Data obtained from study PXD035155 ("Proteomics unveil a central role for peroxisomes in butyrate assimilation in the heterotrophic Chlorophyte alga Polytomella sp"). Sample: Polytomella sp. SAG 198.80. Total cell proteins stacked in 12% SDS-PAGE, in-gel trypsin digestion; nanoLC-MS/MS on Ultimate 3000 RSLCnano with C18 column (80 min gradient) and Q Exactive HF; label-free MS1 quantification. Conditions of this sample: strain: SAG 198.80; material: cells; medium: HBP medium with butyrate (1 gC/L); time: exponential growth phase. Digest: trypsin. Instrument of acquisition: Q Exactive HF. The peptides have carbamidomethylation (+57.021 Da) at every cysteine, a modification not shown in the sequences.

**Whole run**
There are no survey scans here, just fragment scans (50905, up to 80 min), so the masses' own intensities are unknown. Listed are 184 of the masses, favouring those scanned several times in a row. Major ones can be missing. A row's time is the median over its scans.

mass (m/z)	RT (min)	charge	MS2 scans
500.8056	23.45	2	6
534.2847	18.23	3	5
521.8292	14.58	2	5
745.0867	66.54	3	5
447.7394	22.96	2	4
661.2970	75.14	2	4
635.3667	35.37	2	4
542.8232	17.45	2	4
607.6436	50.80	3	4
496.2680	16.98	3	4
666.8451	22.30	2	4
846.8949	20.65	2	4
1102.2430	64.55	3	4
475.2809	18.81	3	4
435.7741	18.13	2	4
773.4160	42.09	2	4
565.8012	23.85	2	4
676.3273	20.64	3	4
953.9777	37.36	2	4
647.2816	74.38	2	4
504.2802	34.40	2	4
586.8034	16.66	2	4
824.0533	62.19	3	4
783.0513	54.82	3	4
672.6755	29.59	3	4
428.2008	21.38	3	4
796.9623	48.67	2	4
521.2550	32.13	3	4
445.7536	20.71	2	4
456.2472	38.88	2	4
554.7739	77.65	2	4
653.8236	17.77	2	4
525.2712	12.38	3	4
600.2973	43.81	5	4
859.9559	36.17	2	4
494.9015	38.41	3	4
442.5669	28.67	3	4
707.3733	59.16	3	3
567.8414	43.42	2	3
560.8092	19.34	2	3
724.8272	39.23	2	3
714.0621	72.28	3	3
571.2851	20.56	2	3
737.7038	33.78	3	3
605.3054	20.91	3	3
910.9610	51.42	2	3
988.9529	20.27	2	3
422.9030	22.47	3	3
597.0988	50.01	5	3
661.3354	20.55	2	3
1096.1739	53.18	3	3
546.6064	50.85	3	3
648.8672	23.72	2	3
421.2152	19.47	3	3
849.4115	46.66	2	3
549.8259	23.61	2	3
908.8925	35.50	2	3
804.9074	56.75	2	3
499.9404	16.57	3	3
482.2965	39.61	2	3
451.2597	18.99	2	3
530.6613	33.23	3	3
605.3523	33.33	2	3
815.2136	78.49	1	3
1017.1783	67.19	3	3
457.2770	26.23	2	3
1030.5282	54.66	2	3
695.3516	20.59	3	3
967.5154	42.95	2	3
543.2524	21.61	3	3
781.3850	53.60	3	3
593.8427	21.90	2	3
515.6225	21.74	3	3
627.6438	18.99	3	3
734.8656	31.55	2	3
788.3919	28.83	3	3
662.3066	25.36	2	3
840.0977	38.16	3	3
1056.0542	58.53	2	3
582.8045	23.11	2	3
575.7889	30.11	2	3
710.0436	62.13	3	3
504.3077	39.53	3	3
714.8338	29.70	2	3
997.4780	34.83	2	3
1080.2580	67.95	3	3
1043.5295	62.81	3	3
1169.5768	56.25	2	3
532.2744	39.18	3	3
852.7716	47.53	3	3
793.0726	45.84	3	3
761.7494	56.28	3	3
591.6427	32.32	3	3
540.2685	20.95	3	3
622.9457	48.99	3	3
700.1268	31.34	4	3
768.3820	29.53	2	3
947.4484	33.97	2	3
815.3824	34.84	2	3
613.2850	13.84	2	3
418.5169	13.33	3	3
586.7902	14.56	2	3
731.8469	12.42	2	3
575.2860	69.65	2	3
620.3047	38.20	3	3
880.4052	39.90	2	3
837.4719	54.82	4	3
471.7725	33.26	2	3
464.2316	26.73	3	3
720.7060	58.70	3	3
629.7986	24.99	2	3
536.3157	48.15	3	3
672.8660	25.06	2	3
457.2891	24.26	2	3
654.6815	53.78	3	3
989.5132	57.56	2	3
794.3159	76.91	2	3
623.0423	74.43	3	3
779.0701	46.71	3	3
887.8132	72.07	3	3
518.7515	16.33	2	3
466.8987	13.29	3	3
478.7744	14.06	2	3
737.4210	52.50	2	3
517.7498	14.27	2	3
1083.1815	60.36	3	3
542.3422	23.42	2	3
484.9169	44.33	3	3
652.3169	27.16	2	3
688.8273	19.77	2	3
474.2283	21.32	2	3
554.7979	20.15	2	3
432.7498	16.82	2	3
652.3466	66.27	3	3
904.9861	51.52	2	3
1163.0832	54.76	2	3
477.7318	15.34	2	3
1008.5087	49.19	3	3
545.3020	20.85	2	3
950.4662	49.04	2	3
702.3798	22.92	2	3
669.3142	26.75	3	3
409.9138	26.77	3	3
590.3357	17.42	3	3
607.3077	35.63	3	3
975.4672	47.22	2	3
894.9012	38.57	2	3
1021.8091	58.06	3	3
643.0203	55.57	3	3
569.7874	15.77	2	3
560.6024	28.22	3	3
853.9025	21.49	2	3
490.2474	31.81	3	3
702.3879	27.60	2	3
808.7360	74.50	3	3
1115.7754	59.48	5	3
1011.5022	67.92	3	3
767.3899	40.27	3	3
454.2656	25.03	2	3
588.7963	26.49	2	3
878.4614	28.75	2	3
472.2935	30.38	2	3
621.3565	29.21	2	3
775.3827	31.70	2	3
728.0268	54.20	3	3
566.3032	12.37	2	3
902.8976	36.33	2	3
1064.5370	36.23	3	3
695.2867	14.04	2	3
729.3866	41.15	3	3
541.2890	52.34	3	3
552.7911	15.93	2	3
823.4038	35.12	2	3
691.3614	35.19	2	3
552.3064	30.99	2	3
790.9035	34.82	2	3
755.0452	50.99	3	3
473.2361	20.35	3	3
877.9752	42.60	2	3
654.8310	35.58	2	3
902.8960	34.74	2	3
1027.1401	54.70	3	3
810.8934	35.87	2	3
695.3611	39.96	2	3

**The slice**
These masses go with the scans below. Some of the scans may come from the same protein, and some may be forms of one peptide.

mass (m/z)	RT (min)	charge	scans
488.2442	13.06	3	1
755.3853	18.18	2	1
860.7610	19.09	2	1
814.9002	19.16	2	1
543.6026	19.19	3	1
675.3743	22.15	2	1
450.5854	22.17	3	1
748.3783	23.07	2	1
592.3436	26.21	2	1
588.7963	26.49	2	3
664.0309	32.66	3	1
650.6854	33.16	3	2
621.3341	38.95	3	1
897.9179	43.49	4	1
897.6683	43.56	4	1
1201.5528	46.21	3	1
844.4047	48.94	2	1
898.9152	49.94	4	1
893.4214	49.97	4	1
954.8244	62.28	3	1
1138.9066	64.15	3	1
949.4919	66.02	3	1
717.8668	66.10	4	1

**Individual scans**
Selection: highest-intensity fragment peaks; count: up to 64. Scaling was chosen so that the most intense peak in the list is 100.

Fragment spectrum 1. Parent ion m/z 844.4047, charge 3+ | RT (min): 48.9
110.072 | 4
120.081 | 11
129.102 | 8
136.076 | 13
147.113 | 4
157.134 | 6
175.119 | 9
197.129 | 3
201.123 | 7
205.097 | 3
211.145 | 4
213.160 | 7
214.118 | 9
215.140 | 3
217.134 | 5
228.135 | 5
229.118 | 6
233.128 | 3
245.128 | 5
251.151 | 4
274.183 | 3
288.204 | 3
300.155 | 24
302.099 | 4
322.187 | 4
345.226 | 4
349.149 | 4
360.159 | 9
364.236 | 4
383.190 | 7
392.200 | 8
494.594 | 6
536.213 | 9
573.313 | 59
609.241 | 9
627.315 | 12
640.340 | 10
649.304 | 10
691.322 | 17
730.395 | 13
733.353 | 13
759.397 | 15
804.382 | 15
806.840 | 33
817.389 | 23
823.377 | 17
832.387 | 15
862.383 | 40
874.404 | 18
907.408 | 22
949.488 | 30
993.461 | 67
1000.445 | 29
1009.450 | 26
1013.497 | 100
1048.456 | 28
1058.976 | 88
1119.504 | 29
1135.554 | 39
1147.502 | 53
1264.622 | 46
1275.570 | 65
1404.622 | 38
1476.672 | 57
Fragment ions: 175.119 y1; 274.183 y2; 345.226 y3; 1009.450 y9; 1275.570 y11; 1404.622 y12; 806.840 y14²⁺; 993.461 y17²⁺; 1058.976 y18²⁺; 300.155 b3; 817.389 b14-H2O²⁺; 874.404 b15-H2O²⁺; 1048.456 b18-H2O²⁺; 1119.504 b20-H2O²⁺; 157.134 a2; 322.187 internal-LHA; 360.159 internal-DIM; 364.236 internal-ILH; 392.200 internal-IMF; 110.072 imm H; 120.081 imm F
Top candidate: ALDIMFILHAEHEMNCSTAAVR isolated at M+2 - tentative
Source protein: Citrate synthase (PPAR00522_LOCUS16963, A0A7S0VEM7, Polytomella parva), if the peptide is right

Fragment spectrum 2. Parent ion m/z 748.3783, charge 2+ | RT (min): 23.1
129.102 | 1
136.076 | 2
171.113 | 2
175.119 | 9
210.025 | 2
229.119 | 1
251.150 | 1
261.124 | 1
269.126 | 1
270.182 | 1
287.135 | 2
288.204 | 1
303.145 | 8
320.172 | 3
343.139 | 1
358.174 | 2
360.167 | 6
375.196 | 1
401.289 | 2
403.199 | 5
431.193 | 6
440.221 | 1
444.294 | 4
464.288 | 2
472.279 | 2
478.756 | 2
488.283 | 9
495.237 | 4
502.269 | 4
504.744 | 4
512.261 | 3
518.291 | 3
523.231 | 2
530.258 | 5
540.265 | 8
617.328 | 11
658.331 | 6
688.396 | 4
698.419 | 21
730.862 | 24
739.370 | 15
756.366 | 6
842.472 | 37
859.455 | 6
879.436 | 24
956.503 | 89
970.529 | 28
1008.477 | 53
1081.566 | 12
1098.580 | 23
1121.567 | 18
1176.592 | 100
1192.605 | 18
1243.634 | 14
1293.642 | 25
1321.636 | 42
Fragment ions: 175.119 y1; 375.196 y3; 488.283 y4; 617.328 y5; 859.455 y7; 956.503 y8; 478.756 y8²⁺; 1176.592 y10; 320.172 b2; 540.265 b4; 879.436 b7; 440.221 b7²⁺; 1008.477 b8; 504.744 b8²⁺; 1121.567 b9; 1192.605 b10; 1321.636 b11; 287.135 y2-NH3; 358.174 y3-NH3; 658.331 y11-NH3²⁺; 303.145 b2-NH3; 360.167 b3-NH3; 523.231 b4-NH3; 512.261 a4; 1293.642 a11; 739.370 prec-H2O²⁺; 261.124 internal-YP; 136.076 imm Y
Top candidate: YRGYPIEEIAER - firm
Source protein: Citrate synthase (PPAR00522_LOCUS16963, A0A7S0VEM7, Polytomella parva)

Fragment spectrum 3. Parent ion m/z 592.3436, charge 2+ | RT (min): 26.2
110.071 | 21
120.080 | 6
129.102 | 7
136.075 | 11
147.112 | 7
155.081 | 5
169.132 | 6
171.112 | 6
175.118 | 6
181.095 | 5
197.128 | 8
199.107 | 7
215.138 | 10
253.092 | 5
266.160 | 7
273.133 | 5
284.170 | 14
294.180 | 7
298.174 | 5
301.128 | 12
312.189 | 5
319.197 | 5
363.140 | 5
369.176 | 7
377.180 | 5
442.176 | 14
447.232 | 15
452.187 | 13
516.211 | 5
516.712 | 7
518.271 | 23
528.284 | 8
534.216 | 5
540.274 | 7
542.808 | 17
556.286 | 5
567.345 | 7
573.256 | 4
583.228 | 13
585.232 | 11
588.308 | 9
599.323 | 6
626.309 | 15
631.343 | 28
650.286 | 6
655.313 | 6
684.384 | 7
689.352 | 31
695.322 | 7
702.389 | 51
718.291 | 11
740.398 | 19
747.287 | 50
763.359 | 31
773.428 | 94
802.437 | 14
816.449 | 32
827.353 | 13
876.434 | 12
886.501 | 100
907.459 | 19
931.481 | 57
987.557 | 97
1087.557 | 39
Fragment ions: 147.112 y1; 284.170 y2; 447.232 y3; 518.271 y4; 702.389 y6; 773.428 y7; 886.501 y8; 987.557 y9; 542.808 y10²⁺; 197.128 b2; 298.174 b3; 129.102 y1-H2O; 266.160 y2-H2O; 169.132 a2; 171.112 internal-PT-CO; 181.095 internal-PT-H2O; 199.107 internal-PT; 215.138 internal-TL; 273.133 internal-YH-CO; 294.180 internal-PTL-H2O; 301.128 internal-YH; 312.189 internal-PTL; 567.345 internal-PTLAAL; 110.071 imm H; 136.075 imm Y
Top candidate: VPTLAALAYHK - firm
Source protein: Citrate synthase (PPAR00522_LOCUS16963, A0A7S0VEM7, Polytomella parva)

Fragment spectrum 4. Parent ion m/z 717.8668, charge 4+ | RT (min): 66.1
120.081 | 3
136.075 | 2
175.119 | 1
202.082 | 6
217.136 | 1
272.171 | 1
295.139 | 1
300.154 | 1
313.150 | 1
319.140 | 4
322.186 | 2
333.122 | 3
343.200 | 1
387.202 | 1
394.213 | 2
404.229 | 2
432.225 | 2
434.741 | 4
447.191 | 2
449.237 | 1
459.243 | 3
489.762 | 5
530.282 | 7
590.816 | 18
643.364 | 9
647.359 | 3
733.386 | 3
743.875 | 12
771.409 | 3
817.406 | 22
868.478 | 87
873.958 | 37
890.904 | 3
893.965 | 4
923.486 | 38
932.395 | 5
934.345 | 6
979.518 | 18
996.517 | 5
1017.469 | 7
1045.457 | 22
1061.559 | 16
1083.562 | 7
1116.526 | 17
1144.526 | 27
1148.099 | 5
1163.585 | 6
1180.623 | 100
Fragment ions: none made
Top candidate: no reliable match

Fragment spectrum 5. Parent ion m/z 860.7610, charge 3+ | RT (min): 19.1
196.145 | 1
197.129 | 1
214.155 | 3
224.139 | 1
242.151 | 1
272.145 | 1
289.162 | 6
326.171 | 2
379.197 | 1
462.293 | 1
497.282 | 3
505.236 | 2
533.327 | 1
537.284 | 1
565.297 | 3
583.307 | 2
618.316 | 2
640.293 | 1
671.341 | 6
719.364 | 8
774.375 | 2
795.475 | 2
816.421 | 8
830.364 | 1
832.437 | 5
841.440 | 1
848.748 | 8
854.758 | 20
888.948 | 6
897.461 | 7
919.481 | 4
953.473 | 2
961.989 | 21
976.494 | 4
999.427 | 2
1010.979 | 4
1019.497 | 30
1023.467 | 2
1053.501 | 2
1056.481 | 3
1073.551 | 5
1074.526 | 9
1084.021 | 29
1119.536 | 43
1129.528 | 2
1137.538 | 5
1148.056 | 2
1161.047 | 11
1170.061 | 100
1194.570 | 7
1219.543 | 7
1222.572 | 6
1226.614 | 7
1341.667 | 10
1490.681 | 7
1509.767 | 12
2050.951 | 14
Fragment ions: 289.162 y2; 505.236 y4; 618.316 y5; 719.364 y6; 832.437 y7; 919.481 y8; 976.494 y9; 1073.551 y10; 537.284 y10²⁺; 1341.667 y14; 671.341 y14²⁺; 1509.767 y16; 897.461 y18²⁺; 961.989 y19²⁺; 1019.497 y20²⁺; 1084.021 y21²⁺; 1119.536 y22²⁺; 1170.061 y23²⁺; 1226.614 y24²⁺; 242.151 b2; 888.948 y18-NH3²⁺; 953.473 y19-NH3²⁺; 1010.979 y20-NH3²⁺; 1161.047 y23-H2O²⁺; 224.139 b2-H2O; 326.171 b3-NH3; 640.293 b6-H2O; 1053.501 b9-H2O; 1222.572 b11-NH3; 1490.681 b15-NH3; 1137.538 b23-H2O²⁺; 1194.570 b24-H2O²⁺; 214.155 a2; 854.758 prec-H2O³⁺
Top candidate: QLTAEDEQRPAPGGGPGSLTLTDNR - firm
Source protein: Citrate synthase (PPAR00522_LOCUS16963, A0A7S0VEM7, Polytomella parva)

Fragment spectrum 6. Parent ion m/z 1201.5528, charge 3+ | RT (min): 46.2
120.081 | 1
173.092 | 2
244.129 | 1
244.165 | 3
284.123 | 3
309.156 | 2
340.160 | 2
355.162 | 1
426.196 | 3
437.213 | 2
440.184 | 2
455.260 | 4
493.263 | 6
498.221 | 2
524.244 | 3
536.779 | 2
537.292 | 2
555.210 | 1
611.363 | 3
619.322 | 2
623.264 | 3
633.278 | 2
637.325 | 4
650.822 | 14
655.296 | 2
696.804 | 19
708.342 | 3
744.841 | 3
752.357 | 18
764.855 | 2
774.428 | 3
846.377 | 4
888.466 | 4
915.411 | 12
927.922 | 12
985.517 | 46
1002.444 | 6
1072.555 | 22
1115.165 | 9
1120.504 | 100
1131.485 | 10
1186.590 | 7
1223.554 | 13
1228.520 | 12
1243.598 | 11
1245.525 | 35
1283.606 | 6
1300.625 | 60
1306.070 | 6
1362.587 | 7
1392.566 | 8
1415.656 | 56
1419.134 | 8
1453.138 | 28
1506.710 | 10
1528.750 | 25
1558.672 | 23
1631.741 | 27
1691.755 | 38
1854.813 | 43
Fragment ions: 244.165 y2; 455.260 y4; 611.363 y5; 774.428 y6; 888.466 y7; 985.517 y8; 493.263 y8²⁺; 1072.555 y9; 536.779 y9²⁺; 1186.590 y10; 1300.625 y12; 650.822 y12²⁺; 1415.656 y13; 708.342 y13²⁺; 1528.750 y14; 927.922 y16²⁺; 1631.741 y28²⁺; 173.092 b2; 244.129 b3; 1283.606 y12-NH3; 1453.138 y25-H2O²⁺; 309.156 internal-PPN; 340.160 internal-PNQ; 437.213 internal-PPNQ; 440.184 internal-LYM[Dioxidation]; 524.244 internal-PPNQS; 555.210 internal-YM[Dioxidation]LD; 637.325 internal-PPNQSL; 120.081 imm F
Top candidate: TAAPPNQSLDYSENFLYM[Dioxidation]LDGGNSPNYRPNPK - fair
Source protein: Citrate synthase (PPAR00522_LOCUS16963, A0A7S0VEM7, Polytomella parva), if the peptide is right

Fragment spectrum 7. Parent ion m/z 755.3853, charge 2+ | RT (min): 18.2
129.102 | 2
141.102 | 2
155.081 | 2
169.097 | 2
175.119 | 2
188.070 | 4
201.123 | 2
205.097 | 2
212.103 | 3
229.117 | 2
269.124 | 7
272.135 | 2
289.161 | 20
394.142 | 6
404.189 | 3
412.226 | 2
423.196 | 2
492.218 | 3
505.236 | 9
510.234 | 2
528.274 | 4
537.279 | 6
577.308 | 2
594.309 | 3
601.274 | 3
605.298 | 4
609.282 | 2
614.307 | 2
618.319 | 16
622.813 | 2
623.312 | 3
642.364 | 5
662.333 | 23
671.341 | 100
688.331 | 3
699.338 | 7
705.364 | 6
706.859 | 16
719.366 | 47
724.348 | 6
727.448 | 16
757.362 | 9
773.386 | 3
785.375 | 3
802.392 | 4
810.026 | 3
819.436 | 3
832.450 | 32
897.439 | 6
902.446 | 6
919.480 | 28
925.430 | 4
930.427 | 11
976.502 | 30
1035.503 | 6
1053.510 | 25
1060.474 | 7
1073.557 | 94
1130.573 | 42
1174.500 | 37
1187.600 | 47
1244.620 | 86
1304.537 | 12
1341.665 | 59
Against scan 5, the neutral mass is about 1070.51 Da lighter. Shared peaks include scan 5's y6, y7, y8, y9, y10, y10²⁺, y14 and y14²⁺.
Fragment ions: 175.119 y1; 289.161 y2; 404.189 y3; 505.236 y4; 618.319 y5; 719.366 y6; 832.450 y7; 919.480 y8; 976.502 y9; 1073.557 y10; 537.279 y10²⁺; 1130.573 y11; 1187.600 y12; 594.309 y12²⁺; 1244.620 y13; 622.813 y13²⁺; 1341.665 y14; 671.341 y14²⁺; 706.859 y15²⁺; 169.097 b2; 272.135 y2-NH3; 902.446 y8-NH3; 528.274 y10-H2O²⁺; 614.307 y13-NH3²⁺; 662.333 y14-H2O²⁺; 773.386 b10-H2O; 141.102 a2; 155.081 internal-PG; 201.123 internal-SL; 212.103 internal-PGG; 269.124 internal-PGGG; 423.196 internal-PGGGPG; 623.312 y13²⁺ M+1
Top candidate: PAPGGGPGSLTLTDNR - firm
Source protein: Citrate synthase (PPAR00522_LOCUS16963, A0A7S0VEM7, Polytomella parva)

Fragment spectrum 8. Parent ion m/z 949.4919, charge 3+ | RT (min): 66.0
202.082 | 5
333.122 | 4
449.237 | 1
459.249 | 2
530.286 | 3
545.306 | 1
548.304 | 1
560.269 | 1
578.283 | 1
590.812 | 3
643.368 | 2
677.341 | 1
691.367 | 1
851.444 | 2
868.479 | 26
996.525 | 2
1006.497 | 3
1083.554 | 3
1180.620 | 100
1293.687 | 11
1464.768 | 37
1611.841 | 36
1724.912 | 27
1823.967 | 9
Fragment ions: 459.249 y3; 530.286 y4; 643.368 y5; 868.479 y7; 996.525 y8; 1083.554 y9; 1180.620 y10; 590.812 y10²⁺; 1293.687 y11; 1464.768 y13; 1611.841 y14; 1724.912 y15; 1823.967 y16; 202.082 b2; 333.122 b3; 851.444 y7-NH3; 449.237 internal-TAYL
Top candidate: SNMLETAYLVLFGNLPSQPQLAHFR - firm
Source protein: Citrate synthase (PPAR00522_LOCUS16963, A0A7S0VEM7, Polytomella parva)

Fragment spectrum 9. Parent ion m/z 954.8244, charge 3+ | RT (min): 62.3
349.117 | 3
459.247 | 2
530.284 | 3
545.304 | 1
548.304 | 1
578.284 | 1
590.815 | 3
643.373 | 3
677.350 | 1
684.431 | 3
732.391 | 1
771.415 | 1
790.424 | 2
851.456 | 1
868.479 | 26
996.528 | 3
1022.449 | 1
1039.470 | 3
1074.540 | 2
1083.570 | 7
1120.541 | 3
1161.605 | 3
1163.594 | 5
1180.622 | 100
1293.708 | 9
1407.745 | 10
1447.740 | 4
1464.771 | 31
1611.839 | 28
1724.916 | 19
Compared with scan 8, the neutral mass is about 16.00 Da heavier. Shared peaks include that scan's y8, y9, y10, y10²⁺, y11, y13, y14 and y15. Moved by the same mass: that scan's b3 to 349.117.
Fragment ions: 459.247 y3; 530.284 y4; 643.373 y5; 868.479 y7; 996.528 y8; 1083.570 y9; 1180.622 y10; 590.815 y10²⁺; 1293.708 y11; 1407.745 y12; 1464.771 y13; 1611.839 y14; 1724.916 y15; 349.117 b3; 1039.470 b9; 851.456 y7-NH3; 1163.594 y10-NH3; 1447.740 y13-NH3; 1022.449 b9-NH3; 1074.540 b10-CH4SO; 1120.541 b10-H2O
Top candidate: SNM[Oxidation]LETAYLVLFGNLPSQPQLAHFR - firm
Source protein: Citrate synthase (PPAR00522_LOCUS16963, A0A7S0VEM7, Polytomella parva)

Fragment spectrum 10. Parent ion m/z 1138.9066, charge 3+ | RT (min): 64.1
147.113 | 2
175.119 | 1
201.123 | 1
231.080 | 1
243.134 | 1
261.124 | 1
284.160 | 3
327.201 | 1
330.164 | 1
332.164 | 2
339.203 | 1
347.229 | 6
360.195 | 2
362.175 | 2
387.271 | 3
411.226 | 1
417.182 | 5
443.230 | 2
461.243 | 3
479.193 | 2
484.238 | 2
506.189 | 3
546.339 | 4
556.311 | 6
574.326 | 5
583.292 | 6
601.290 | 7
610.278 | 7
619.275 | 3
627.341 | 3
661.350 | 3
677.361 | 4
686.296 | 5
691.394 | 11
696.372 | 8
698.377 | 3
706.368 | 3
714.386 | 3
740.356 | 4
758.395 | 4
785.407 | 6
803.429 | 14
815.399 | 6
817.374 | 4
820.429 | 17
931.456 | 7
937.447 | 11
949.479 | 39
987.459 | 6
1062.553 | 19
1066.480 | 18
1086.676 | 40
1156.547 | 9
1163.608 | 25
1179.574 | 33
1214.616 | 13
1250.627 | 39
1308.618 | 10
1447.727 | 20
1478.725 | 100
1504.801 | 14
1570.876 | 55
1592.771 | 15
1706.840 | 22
Fragment ions: 147.113 y1; 347.229 y3; 691.394 y7; 820.429 y8; 949.479 y9; 1062.553 y10; 1163.608 y11; 1250.627 y12; 1706.840 y16; 360.195 b3; 461.243 b4; 574.326 b5; 661.350 b6; 803.429 b8; 1308.618 b13; 931.456 y9-H2O; 1592.771 y31-H2O²⁺; 443.230 b4-H2O; 556.311 b5-H2O; 714.386 b7-H2O; 785.407 b8-H2O; 330.164 internal-SLE; 332.164 internal-M[Oxidation]AL; 362.175 internal-LM[Oxidation]T
Top candidate: VLM[Oxidation]TLSAAADTM[Oxidation]ALSSLEVDLSTIEEGSTVTVK - good
Source protein: Cytochrome b-c1 complex subunit Rieske, mitochondrial (PPAR00522_LOCUS325, A0A7S0UN45, Polytomella parva)

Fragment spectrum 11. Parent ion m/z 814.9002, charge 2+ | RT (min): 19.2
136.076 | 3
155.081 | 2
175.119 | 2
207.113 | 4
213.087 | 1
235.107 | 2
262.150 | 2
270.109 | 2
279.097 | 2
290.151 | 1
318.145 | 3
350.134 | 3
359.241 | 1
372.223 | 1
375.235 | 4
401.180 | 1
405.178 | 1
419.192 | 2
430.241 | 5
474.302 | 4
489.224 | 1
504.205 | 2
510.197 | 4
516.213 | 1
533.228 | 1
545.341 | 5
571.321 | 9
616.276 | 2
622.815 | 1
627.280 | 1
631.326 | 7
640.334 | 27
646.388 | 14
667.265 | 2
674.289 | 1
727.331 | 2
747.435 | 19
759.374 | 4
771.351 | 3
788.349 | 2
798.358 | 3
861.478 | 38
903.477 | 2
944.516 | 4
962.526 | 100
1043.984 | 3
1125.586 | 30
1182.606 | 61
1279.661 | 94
Fragment ions: 175.119 y1; 262.150 y2; 375.235 y3; 474.302 y4; 545.341 y5; 646.388 y6; 747.435 y7; 861.478 y8; 962.526 y9; 1125.586 y10; 1182.606 y11; 1279.661 y12; 640.334 y12²⁺; 235.107 b2; 350.134 b3; 504.205 b5; 667.265 b6; 944.516 y9-H2O; 631.326 y12-H2O²⁺; 207.113 a2; 155.081 internal-PG; 213.087 internal-DP; 270.109 internal-DPG; 279.097 internal-YD; 318.145 internal-PGY; 419.192 internal-PGYT; 136.076 imm Y
Top candidate: AYDPGYTNTTAVISR - firm
Source protein: Citrate synthase (PPAR00522_LOCUS16963, A0A7S0VEM7, Polytomella parva)

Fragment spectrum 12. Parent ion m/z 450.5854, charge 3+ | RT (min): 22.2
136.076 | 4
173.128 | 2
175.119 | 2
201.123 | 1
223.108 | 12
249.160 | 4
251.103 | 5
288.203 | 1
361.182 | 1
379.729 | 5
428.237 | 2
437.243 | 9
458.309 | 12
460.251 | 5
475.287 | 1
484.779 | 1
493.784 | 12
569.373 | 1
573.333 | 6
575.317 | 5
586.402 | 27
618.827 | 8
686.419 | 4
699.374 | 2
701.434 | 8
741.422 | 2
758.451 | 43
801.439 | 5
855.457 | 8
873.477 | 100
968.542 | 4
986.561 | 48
Fragment ions: 175.119 y1; 288.203 y2; 458.309 y4; 586.402 y5; 701.434 y6; 758.451 y7; 379.729 y7²⁺; 873.477 y8; 437.243 y8²⁺; 986.561 y9; 493.784 y9²⁺; 575.317 y10²⁺; 618.827 y11²⁺; 201.123 b2; 569.373 y5-NH3; 741.422 y7-NH3; 428.237 y8-H2O²⁺; 968.542 y9-H2O; 484.779 y9-H2O²⁺; 173.128 a2; 223.108 internal-SY-CO; 251.103 internal-SY; 136.076 imm Y
Top candidate: ISYIDGDKGILR - firm
Source protein: Citrate synthase (PPAR00522_LOCUS16963, A0A7S0VEM7, Polytomella parva)

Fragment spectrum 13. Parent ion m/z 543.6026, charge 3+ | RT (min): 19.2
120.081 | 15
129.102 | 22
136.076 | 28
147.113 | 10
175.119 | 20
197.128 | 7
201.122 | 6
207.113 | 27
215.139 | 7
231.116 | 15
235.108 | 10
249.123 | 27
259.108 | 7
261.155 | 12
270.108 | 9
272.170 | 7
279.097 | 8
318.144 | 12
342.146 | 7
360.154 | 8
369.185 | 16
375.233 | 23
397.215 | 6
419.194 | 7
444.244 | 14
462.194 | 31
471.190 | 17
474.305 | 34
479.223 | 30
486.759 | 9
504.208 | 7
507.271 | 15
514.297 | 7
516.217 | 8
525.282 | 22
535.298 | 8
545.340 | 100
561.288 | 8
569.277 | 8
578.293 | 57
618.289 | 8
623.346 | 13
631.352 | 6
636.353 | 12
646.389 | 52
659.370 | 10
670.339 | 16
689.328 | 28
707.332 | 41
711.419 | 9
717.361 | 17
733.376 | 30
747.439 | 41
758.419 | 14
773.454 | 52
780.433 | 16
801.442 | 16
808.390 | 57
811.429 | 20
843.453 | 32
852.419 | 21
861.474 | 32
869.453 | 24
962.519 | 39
Same neutral mass as scan 11, at another charge and at about the same time. Shared peaks include scan 11's y1, y3, y4, y5, y6, y7, y8 and y9.
Fragment ions: 175.119 y1; 375.233 y3; 474.305 y4; 545.340 y5; 646.389 y6; 747.439 y7; 861.474 y8; 962.519 y9; 235.108 b2; 504.208 b5; 843.453 y8-H2O; 689.328 y13-NH3²⁺; 207.113 a2; 270.108 internal-DPG; 318.144 internal-PGY; 419.194 internal-PGYT; 136.076 imm Y
Top candidate: AYDPGYTNTTAVISR - firm
Source protein: Citrate synthase (PPAR00522_LOCUS16963, A0A7S0VEM7, Polytomella parva)

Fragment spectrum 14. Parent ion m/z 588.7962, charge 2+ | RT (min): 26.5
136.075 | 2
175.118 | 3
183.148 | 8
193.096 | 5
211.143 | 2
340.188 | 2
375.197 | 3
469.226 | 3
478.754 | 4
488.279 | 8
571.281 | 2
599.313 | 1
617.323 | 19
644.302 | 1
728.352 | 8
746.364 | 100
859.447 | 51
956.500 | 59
Compared with scan 2, this peptide measures about 319.16 Da lighter. Recurring here: scan 2's y1, y3, y4, y5, y7, y8 and y8²⁺.
Fragment ions: 175.118 y1; 375.197 y3; 488.279 y4; 617.323 y5; 746.364 y6; 859.447 y7; 956.500 y8; 478.754 y8²⁺; 599.313 y5-H2O; 728.352 y6-H2O; 193.096 a2; 183.148 internal-PI-CO; 211.143 internal-PI; 340.188 internal-PIE; 469.226 internal-PIEE; 136.075 imm Y
Top candidate: GYPIEEIAER - firm
Source protein: Citrate synthase (PPAR00522_LOCUS16963, A0A7S0VEM7, Polytomella parva)

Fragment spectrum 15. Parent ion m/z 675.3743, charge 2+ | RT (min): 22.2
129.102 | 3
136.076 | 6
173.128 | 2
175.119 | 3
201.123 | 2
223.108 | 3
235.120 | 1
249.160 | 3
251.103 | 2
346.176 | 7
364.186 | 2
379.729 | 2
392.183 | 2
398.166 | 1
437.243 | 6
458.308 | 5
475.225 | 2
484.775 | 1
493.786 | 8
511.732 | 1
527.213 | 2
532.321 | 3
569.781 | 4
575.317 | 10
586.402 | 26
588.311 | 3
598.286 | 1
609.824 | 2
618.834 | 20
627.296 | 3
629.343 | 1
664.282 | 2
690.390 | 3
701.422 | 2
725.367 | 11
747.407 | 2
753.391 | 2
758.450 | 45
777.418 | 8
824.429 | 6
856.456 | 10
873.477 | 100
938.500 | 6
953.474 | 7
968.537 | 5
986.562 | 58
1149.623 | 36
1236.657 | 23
Same neutral mass as scan 12, at another charge and at about the same time. Shared peaks include that scan's y7, y7²⁺, y8, y8²⁺, y9, y9²⁺, y10²⁺ and y11²⁺.
Fragment ions: 175.119 y1; 458.308 y4; 586.402 y5; 758.450 y7; 379.729 y7²⁺; 873.477 y8; 437.243 y8²⁺; 986.562 y9; 493.786 y9²⁺; 1149.623 y10; 575.317 y10²⁺; 1236.657 y11; 618.834 y11²⁺; 201.123 b2; 364.186 b3; 856.456 y8-NH3; 484.775 y9-H2O²⁺; 609.824 y11-H2O²⁺; 346.176 b3-H2O; 173.128 a2; 223.108 internal-SY-CO; 251.103 internal-SY; 392.183 internal-YID; 136.076 imm Y
Top candidate: ISYIDGDKGILR - firm
Source protein: Citrate synthase (PPAR00522_LOCUS16963, A0A7S0VEM7, Polytomella parva)

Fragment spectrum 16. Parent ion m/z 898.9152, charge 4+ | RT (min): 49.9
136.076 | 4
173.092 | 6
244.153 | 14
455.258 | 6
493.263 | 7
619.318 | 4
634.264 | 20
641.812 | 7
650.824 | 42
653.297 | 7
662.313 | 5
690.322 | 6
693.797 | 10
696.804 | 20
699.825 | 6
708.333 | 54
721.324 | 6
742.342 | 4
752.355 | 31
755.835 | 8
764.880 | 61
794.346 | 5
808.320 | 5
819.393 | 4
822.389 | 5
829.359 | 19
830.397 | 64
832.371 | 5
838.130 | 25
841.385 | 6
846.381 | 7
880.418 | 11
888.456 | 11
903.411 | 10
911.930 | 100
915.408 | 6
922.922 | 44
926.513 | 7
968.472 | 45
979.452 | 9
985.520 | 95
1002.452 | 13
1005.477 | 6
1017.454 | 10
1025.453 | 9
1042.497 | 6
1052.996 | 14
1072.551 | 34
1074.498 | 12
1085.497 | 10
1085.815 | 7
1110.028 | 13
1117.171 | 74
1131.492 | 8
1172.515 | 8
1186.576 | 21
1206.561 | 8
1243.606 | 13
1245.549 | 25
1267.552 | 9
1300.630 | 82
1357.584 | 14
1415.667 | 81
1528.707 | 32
Fragment ions: 455.258 y4; 888.456 y7; 985.520 y8; 493.263 y8²⁺; 1072.551 y9; 1186.576 y10; 1243.606 y11; 1300.630 y12; 650.824 y12²⁺; 1415.667 y13; 708.333 y13²⁺; 764.880 y14²⁺; 830.397 y15²⁺; 911.930 y16²⁺; 968.472 y17²⁺; 1117.171 y29³⁺; 838.130 y29⁴⁺; 173.092 b2; 1017.454 b10; 1267.552 b12; 641.812 y12-H2O²⁺; 699.825 y13-NH3²⁺; 903.411 y16-NH3²⁺; 662.313 b7-H2O; 136.076 imm Y
Top candidate: TAAPPNQSLDYSENFLYMLDGGNSPNYRPNPK and a sodium ion in place of a proton (+21.982 Da), position not fixed by the fragments - good
Source protein: Citrate synthase (PPAR00522_LOCUS16963, A0A7S0VEM7, Polytomella parva)

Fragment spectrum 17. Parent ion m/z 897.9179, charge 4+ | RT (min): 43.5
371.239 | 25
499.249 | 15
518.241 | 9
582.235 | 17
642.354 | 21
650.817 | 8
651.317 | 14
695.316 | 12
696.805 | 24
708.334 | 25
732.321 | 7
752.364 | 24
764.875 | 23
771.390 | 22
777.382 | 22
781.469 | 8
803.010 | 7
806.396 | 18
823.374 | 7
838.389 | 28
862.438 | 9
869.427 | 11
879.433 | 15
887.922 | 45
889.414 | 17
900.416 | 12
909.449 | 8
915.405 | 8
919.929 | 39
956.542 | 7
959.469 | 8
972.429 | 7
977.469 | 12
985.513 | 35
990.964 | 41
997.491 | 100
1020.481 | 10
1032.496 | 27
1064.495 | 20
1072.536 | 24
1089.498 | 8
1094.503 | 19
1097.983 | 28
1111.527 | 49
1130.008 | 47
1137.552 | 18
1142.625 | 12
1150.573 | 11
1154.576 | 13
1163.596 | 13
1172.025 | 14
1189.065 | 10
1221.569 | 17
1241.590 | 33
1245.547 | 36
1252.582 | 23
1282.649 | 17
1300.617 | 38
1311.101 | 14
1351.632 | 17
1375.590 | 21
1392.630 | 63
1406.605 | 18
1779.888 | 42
Fragment ions: 985.513 y8; 1072.536 y9; 1300.617 y12; 650.817 y12²⁺; 708.334 y13²⁺; 764.875 y14²⁺; 838.389 y15²⁺; 919.929 y16²⁺; 651.317 y17³⁺; 1172.025 y20²⁺; 1245.547 b12; 1282.649 y12-H2O; 887.922 y16-CH4SO²⁺; 862.438 b9-H2O; 977.469 b10-H2O
Top candidate: TAAPPNQSLDYSEN[Deamidated]FLYM[Oxidation]LDGGNSPNYRPNPK isolated at M+1 - tentative / TAAPPNQSLDYSENFLYM[Oxidation]LDGGNSPNYRPNPK isolated at M+2 - tentative
Source protein: Citrate synthase (PPAR00522_LOCUS16963, A0A7S0VEM7, Polytomella parva)

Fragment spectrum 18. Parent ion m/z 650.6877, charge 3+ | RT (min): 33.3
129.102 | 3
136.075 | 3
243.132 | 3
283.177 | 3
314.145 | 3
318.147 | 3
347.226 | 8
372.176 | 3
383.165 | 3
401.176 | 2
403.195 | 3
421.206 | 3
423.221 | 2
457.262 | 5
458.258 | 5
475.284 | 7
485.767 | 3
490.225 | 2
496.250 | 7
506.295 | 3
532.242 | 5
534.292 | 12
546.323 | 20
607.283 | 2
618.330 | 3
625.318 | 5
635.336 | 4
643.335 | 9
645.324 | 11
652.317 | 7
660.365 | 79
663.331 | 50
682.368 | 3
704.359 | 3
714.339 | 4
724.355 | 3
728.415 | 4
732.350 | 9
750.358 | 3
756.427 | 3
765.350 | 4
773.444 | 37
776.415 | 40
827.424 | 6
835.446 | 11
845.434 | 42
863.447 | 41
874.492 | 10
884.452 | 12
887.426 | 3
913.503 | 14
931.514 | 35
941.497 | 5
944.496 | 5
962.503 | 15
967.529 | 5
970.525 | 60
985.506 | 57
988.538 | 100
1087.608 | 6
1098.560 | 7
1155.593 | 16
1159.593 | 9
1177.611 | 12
Fragment ions: 347.226 y3; 475.284 y4; 546.323 y5; 660.365 y6; 773.444 y7; 874.492 y8; 931.514 y9; 988.538 y10; 1087.608 y11; 421.206 b3; 534.292 b4; 663.331 b5; 776.415 b6; 863.447 b7; 962.503 b8; 1177.611 b11; 129.102 y1-H2O; 458.258 y4-NH3; 643.335 y6-NH3; 756.427 y7-NH3; 913.503 y9-H2O; 457.262 y9-H2O²⁺; 970.525 y10-H2O; 485.767 y10-H2O²⁺; 403.195 b3-H2O; 645.324 b5-H2O; 845.434 b7-H2O; 423.221 b7-H2O²⁺; 944.496 b8-H2O; 1159.593 b11-H2O; 506.295 a4; 635.336 a5; 835.446 a7; 243.132 internal-EL; 314.145 internal-NAQ; 372.176 internal-ELE; 401.176 internal-NAQS; 136.075 imm Y
Top candidate: KYELEISVGGTINAQSLK - firm
Source protein: Citrate synthase (PPAR00522_LOCUS16963, A0A7S0VEM7, Polytomella parva)

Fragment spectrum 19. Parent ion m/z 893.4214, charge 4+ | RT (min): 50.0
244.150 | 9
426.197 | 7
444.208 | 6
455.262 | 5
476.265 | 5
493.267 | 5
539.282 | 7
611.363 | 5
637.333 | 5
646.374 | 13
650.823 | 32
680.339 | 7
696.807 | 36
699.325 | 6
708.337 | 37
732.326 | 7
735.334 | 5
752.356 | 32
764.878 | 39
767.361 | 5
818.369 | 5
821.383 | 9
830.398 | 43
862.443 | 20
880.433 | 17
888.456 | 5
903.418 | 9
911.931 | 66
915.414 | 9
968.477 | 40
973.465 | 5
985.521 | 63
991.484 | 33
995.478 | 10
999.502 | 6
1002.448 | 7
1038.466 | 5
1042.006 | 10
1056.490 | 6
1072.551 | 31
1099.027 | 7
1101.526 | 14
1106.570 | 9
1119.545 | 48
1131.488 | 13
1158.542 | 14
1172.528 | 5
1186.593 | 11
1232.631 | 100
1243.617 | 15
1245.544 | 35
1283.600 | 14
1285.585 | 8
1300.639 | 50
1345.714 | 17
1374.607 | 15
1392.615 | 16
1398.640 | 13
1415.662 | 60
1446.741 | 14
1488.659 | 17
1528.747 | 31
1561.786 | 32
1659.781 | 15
Relative to scan 16, this peptide measures about 21.98 Da lighter. The peaks in common include scan 16's y12, y12²⁺, y13, y13²⁺, y14²⁺, y15²⁺, y16²⁺ and y17²⁺. Shifted by that mass: that scan's b10 to 995.478.
Fragment ions: 455.262 y4; 611.363 y5; 985.521 y8; 493.267 y8²⁺; 1072.551 y9; 1186.593 y10; 1243.617 y11; 1300.639 y12; 650.823 y12²⁺; 1415.662 y13; 708.337 y13²⁺; 1528.747 y14; 764.878 y14²⁺; 1659.781 y15; 830.398 y15²⁺; 911.931 y16²⁺; 968.477 y17²⁺; 1042.006 y18²⁺; 1099.027 y19²⁺; 680.339 b7; 767.361 b8; 995.478 b10; 1158.542 b11; 1374.607 b13; 1488.659 b14; 1283.600 y12-NH3; 1398.640 y13-NH3; 699.325 y13-H2O²⁺; 903.418 y16-NH3²⁺; 862.443 b9-H2O; 444.208 internal-QSLD; 637.333 internal-PPNQSL
Top candidate: TAAPPNQSLDYSENFLYMLDGGNSPNYRPNPK - firm
Source protein: Citrate synthase (PPAR00522_LOCUS16963, A0A7S0VEM7, Polytomella parva)

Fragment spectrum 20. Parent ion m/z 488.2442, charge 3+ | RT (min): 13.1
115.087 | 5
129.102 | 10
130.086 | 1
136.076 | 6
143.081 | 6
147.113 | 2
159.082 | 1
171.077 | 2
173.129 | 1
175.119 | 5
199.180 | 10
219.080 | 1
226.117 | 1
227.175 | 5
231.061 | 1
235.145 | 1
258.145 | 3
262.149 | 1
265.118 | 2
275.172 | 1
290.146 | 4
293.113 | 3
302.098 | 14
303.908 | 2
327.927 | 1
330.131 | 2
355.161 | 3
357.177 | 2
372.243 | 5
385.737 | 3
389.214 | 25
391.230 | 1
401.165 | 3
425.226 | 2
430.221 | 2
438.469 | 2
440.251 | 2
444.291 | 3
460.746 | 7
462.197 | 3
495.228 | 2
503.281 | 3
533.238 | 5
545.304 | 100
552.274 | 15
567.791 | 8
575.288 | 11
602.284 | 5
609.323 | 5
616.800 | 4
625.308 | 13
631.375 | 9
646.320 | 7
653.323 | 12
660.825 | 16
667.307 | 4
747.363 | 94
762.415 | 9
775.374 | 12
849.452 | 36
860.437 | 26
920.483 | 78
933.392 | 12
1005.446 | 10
Fragment ions: 147.113 y1; 275.172 y2; 503.281 y4; 631.375 y5; 762.415 y6; 849.452 y7; 425.226 y7²⁺; 920.483 y8; 460.746 y8²⁺; 567.791 y10²⁺; 625.308 y11²⁺; 660.825 y12²⁺; 143.081 b2; 129.102 y1-H2O; 130.086 y1-NH3; 258.145 y2-NH3; 616.800 y11-NH3²⁺; 115.087 a2; 302.098 internal-ADD; 330.131 internal-DDV; 357.177 internal-DIQ; 401.165 internal-ADDV
Top candidate: AAADDVASMKDIQK - firm
Source protein: Cytochrome b-c1 complex subunit Rieske, mitochondrial (PPAR00522_LOCUS325, A0A7S0UN45, Polytomella parva)

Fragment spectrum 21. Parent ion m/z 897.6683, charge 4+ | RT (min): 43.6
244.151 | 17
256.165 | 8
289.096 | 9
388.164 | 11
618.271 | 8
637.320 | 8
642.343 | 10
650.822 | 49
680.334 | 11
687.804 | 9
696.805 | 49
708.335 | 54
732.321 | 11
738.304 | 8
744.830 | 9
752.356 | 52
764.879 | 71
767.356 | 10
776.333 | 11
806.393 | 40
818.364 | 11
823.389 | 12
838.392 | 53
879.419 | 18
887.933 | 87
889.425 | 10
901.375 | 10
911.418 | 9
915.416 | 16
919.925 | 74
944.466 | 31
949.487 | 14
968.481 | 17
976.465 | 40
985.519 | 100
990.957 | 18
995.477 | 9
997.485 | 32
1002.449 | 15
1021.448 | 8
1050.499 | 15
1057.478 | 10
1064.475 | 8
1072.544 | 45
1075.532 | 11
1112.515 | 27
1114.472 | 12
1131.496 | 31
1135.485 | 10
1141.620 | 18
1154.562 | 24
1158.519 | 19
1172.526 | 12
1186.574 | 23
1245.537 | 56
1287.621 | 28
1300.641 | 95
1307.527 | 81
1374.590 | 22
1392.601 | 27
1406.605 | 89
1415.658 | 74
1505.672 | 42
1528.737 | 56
Fragment ions: 985.519 y8; 1072.544 y9; 1186.574 y10; 1300.641 y12; 650.822 y12²⁺; 1415.658 y13; 708.335 y13²⁺; 1528.737 y14; 764.879 y14²⁺; 838.392 y15²⁺; 919.925 y16²⁺; 976.465 y17²⁺; 680.334 b7; 767.356 b8; 995.477 b10; 1158.519 b11; 1374.590 b13; 968.481 y8-NH3; 806.393 y15-CH4SO²⁺; 911.418 y16-NH3²⁺; 944.466 y17-CH4SO²⁺
Top candidate: TAAPPNQSLDYSENFLYM[Oxidation]LDGGNSPNYRPNPK isolated at M+1 - good
Source protein: Citrate synthase (PPAR00522_LOCUS16963, A0A7S0VEM7, Polytomella parva)

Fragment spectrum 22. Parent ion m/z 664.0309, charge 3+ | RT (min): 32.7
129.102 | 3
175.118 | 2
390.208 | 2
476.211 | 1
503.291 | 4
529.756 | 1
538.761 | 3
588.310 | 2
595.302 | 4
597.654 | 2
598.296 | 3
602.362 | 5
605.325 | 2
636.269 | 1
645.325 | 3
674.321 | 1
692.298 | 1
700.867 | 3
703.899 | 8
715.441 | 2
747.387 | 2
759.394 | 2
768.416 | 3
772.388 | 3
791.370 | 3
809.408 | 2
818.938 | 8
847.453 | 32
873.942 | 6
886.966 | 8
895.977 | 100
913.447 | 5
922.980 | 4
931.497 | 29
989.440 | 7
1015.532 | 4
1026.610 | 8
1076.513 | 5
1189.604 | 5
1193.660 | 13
Fragment ions: 175.118 y1; 390.208 y4; 503.291 y5; 602.362 y6; 715.441 y7; 1193.660 y11; 703.899 y13²⁺; 768.416 y14²⁺; 818.938 y15²⁺; 847.453 y16²⁺; 895.977 y17²⁺; 597.654 y17³⁺; 931.497 y18²⁺; 886.966 y17-H2O²⁺; 922.980 y18-NH3²⁺; 598.296 internal-PGTEGR
Top candidate: KAPGTEGRPFAYLVLTGGR - firm
Source protein: Cytochrome b-c1 complex subunit Rieske, mitochondrial (PPAR00522_LOCUS325, A0A7S0UN45, Polytomella parva)

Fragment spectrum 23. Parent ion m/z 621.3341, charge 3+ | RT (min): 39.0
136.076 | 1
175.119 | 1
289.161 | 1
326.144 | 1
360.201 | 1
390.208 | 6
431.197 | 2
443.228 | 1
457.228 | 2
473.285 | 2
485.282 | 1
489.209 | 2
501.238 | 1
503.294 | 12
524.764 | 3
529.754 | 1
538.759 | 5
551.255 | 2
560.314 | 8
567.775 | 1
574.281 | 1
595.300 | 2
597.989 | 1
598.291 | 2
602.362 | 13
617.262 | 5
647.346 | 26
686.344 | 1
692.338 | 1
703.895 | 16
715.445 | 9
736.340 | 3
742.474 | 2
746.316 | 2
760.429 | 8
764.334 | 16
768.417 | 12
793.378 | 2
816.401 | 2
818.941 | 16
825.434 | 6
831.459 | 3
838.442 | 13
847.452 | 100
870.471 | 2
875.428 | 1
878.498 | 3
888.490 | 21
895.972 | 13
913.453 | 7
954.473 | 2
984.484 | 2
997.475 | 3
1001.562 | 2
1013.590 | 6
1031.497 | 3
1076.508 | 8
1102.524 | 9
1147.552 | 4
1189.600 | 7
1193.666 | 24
Against scan 22, this peptide measures about 128.09 Da lighter. Recurring here: scan 22's y6, y7, y11, y13²⁺, y14²⁺, y15²⁺, y16²⁺ and y17²⁺.
Fragment ions: 175.119 y1; 289.161 y3; 390.208 y4; 503.294 y5; 602.362 y6; 715.445 y7; 1193.666 y11; 703.895 y13²⁺; 768.417 y14²⁺; 818.941 y15²⁺; 847.452 y16²⁺; 895.972 y17²⁺; 913.453 b9; 457.228 b9²⁺; 984.484 b10; 1147.552 b11; 574.281 b11²⁺; 485.282 y5-H2O; 838.442 y16-H2O²⁺; 598.291 internal-PGTEGR; 136.076 imm Y
Top candidate: APGTEGRPFAYLVLTGGR - firm
Source protein: Cytochrome b-c1 complex subunit Rieske, mitochondrial (PPAR00522_LOCUS325, A0A7S0UN45, Polytomella parva)
Probably co-isolated: STHYQFPIGAISSIANR [z=3] - 326.144 b3; 360.201 y3; 473.285 y4; 489.209 b4; 560.314 y5; 617.262 b5; 647.346 y6; 760.429 y7; 764.334 b6; 888.490 y9; 1031.497 b9; 1102.524 b10

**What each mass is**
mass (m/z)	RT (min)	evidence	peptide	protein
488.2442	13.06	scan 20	AAADDVASMKDIQK	Cytochrome b-c1 complex subunit Rieske, mitochondrial (A0A7S0UN45)
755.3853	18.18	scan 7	PAPGGGPGSLTLTDNR	Citrate synthase (A0A7S0VEM7)
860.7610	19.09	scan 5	QLTAEDEQRPAPGGGPGSLTLTDNR	Citrate synthase (A0A7S0VEM7)
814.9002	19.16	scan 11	AYDPGYTNTTAVISR	Citrate synthase (A0A7S0VEM7)
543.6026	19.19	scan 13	AYDPGYTNTTAVISR	Citrate synthase (A0A7S0VEM7)
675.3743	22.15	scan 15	ISYIDGDKGILR	Citrate synthase (A0A7S0VEM7)
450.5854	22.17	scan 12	ISYIDGDKGILR	Citrate synthase (A0A7S0VEM7)
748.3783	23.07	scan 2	YRGYPIEEIAER	Citrate synthase (A0A7S0VEM7)
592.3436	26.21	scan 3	VPTLAALAYHK	Citrate synthase (A0A7S0VEM7)
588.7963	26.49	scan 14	GYPIEEIAER	Citrate synthase (A0A7S0VEM7)
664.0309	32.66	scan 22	KAPGTEGRPFAYLVLTGGR	Cytochrome b-c1 complex subunit Rieske, mitochondrial (A0A7S0UN45)
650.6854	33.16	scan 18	KYELEISVGGTINAQSLK	Citrate synthase (A0A7S0VEM7)
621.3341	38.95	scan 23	APGTEGRPFAYLVLTGGR	Cytochrome b-c1 complex subunit Rieske, mitochondrial (A0A7S0UN45)
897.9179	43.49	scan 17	TAAPPNQSLDYSEN[Deamidated]FLYM[Oxidation]LDGGNSPNYRPNPK isolated at M+1 (uncertain)	Citrate synthase (A0A7S0VEM7)
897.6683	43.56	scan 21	TAAPPNQSLDYSENFLYM[Oxidation]LDGGNSPNYRPNPK isolated at M+1	Citrate synthase (A0A7S0VEM7)
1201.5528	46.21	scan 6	TAAPPNQSLDYSENFLYM[Dioxidation]LDGGNSPNYRPNPK (uncertain)	Citrate synthase (A0A7S0VEM7), if the peptide is right
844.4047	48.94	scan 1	ALDIMFILHAEHEMNCSTAAVR isolated at M+2 (only a guess)	Citrate synthase (A0A7S0VEM7), if the peptide is right
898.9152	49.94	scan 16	TAAPPNQSLDYSENFLYMLDGGNSPNYRPNPK, carrying a sodium ion in place of a proton (+21.982 Da) at an undetermined site	Citrate synthase (A0A7S0VEM7)
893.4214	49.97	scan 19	TAAPPNQSLDYSENFLYMLDGGNSPNYRPNPK	Citrate synthase (A0A7S0VEM7)
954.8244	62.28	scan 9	SNM[Oxidation]LETAYLVLFGNLPSQPQLAHFR	Citrate synthase (A0A7S0VEM7)
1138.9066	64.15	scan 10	VLM[Oxidation]TLSAAADTM[Oxidation]ALSSLEVDLSTIEEGSTVTVK	Cytochrome b-c1 complex subunit Rieske, mitochondrial (A0A7S0UN45)
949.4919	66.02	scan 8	SNMLETAYLVLFGNLPSQPQLAHFR	Citrate synthase (A0A7S0VEM7)
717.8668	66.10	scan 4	no label	-

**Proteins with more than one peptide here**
- Scans 2, 3, 5, 7, 8, 9, 11, 12, 13, 14, 15, 16, 17, 18, 19 and 21: 10 peptides of Citrate synthase (PPAR00522_LOCUS16963, A0A7S0VEM7, Polytomella parva). These scans cover residues 15-39, 43-60, 73-136, 207-217 and 222-253 of its 491 residues. Scans 1 and 6 may belong here too.
- Scans 10, 20, 22 and 23: 4 peptides of Cytochrome b-c1 complex subunit Rieske, mitochondrial (PPAR00522_LOCUS325, A0A7S0UN45, Polytomella parva). These scans cover residues 83-101, 115-147 and 166-179 of its 253 residues.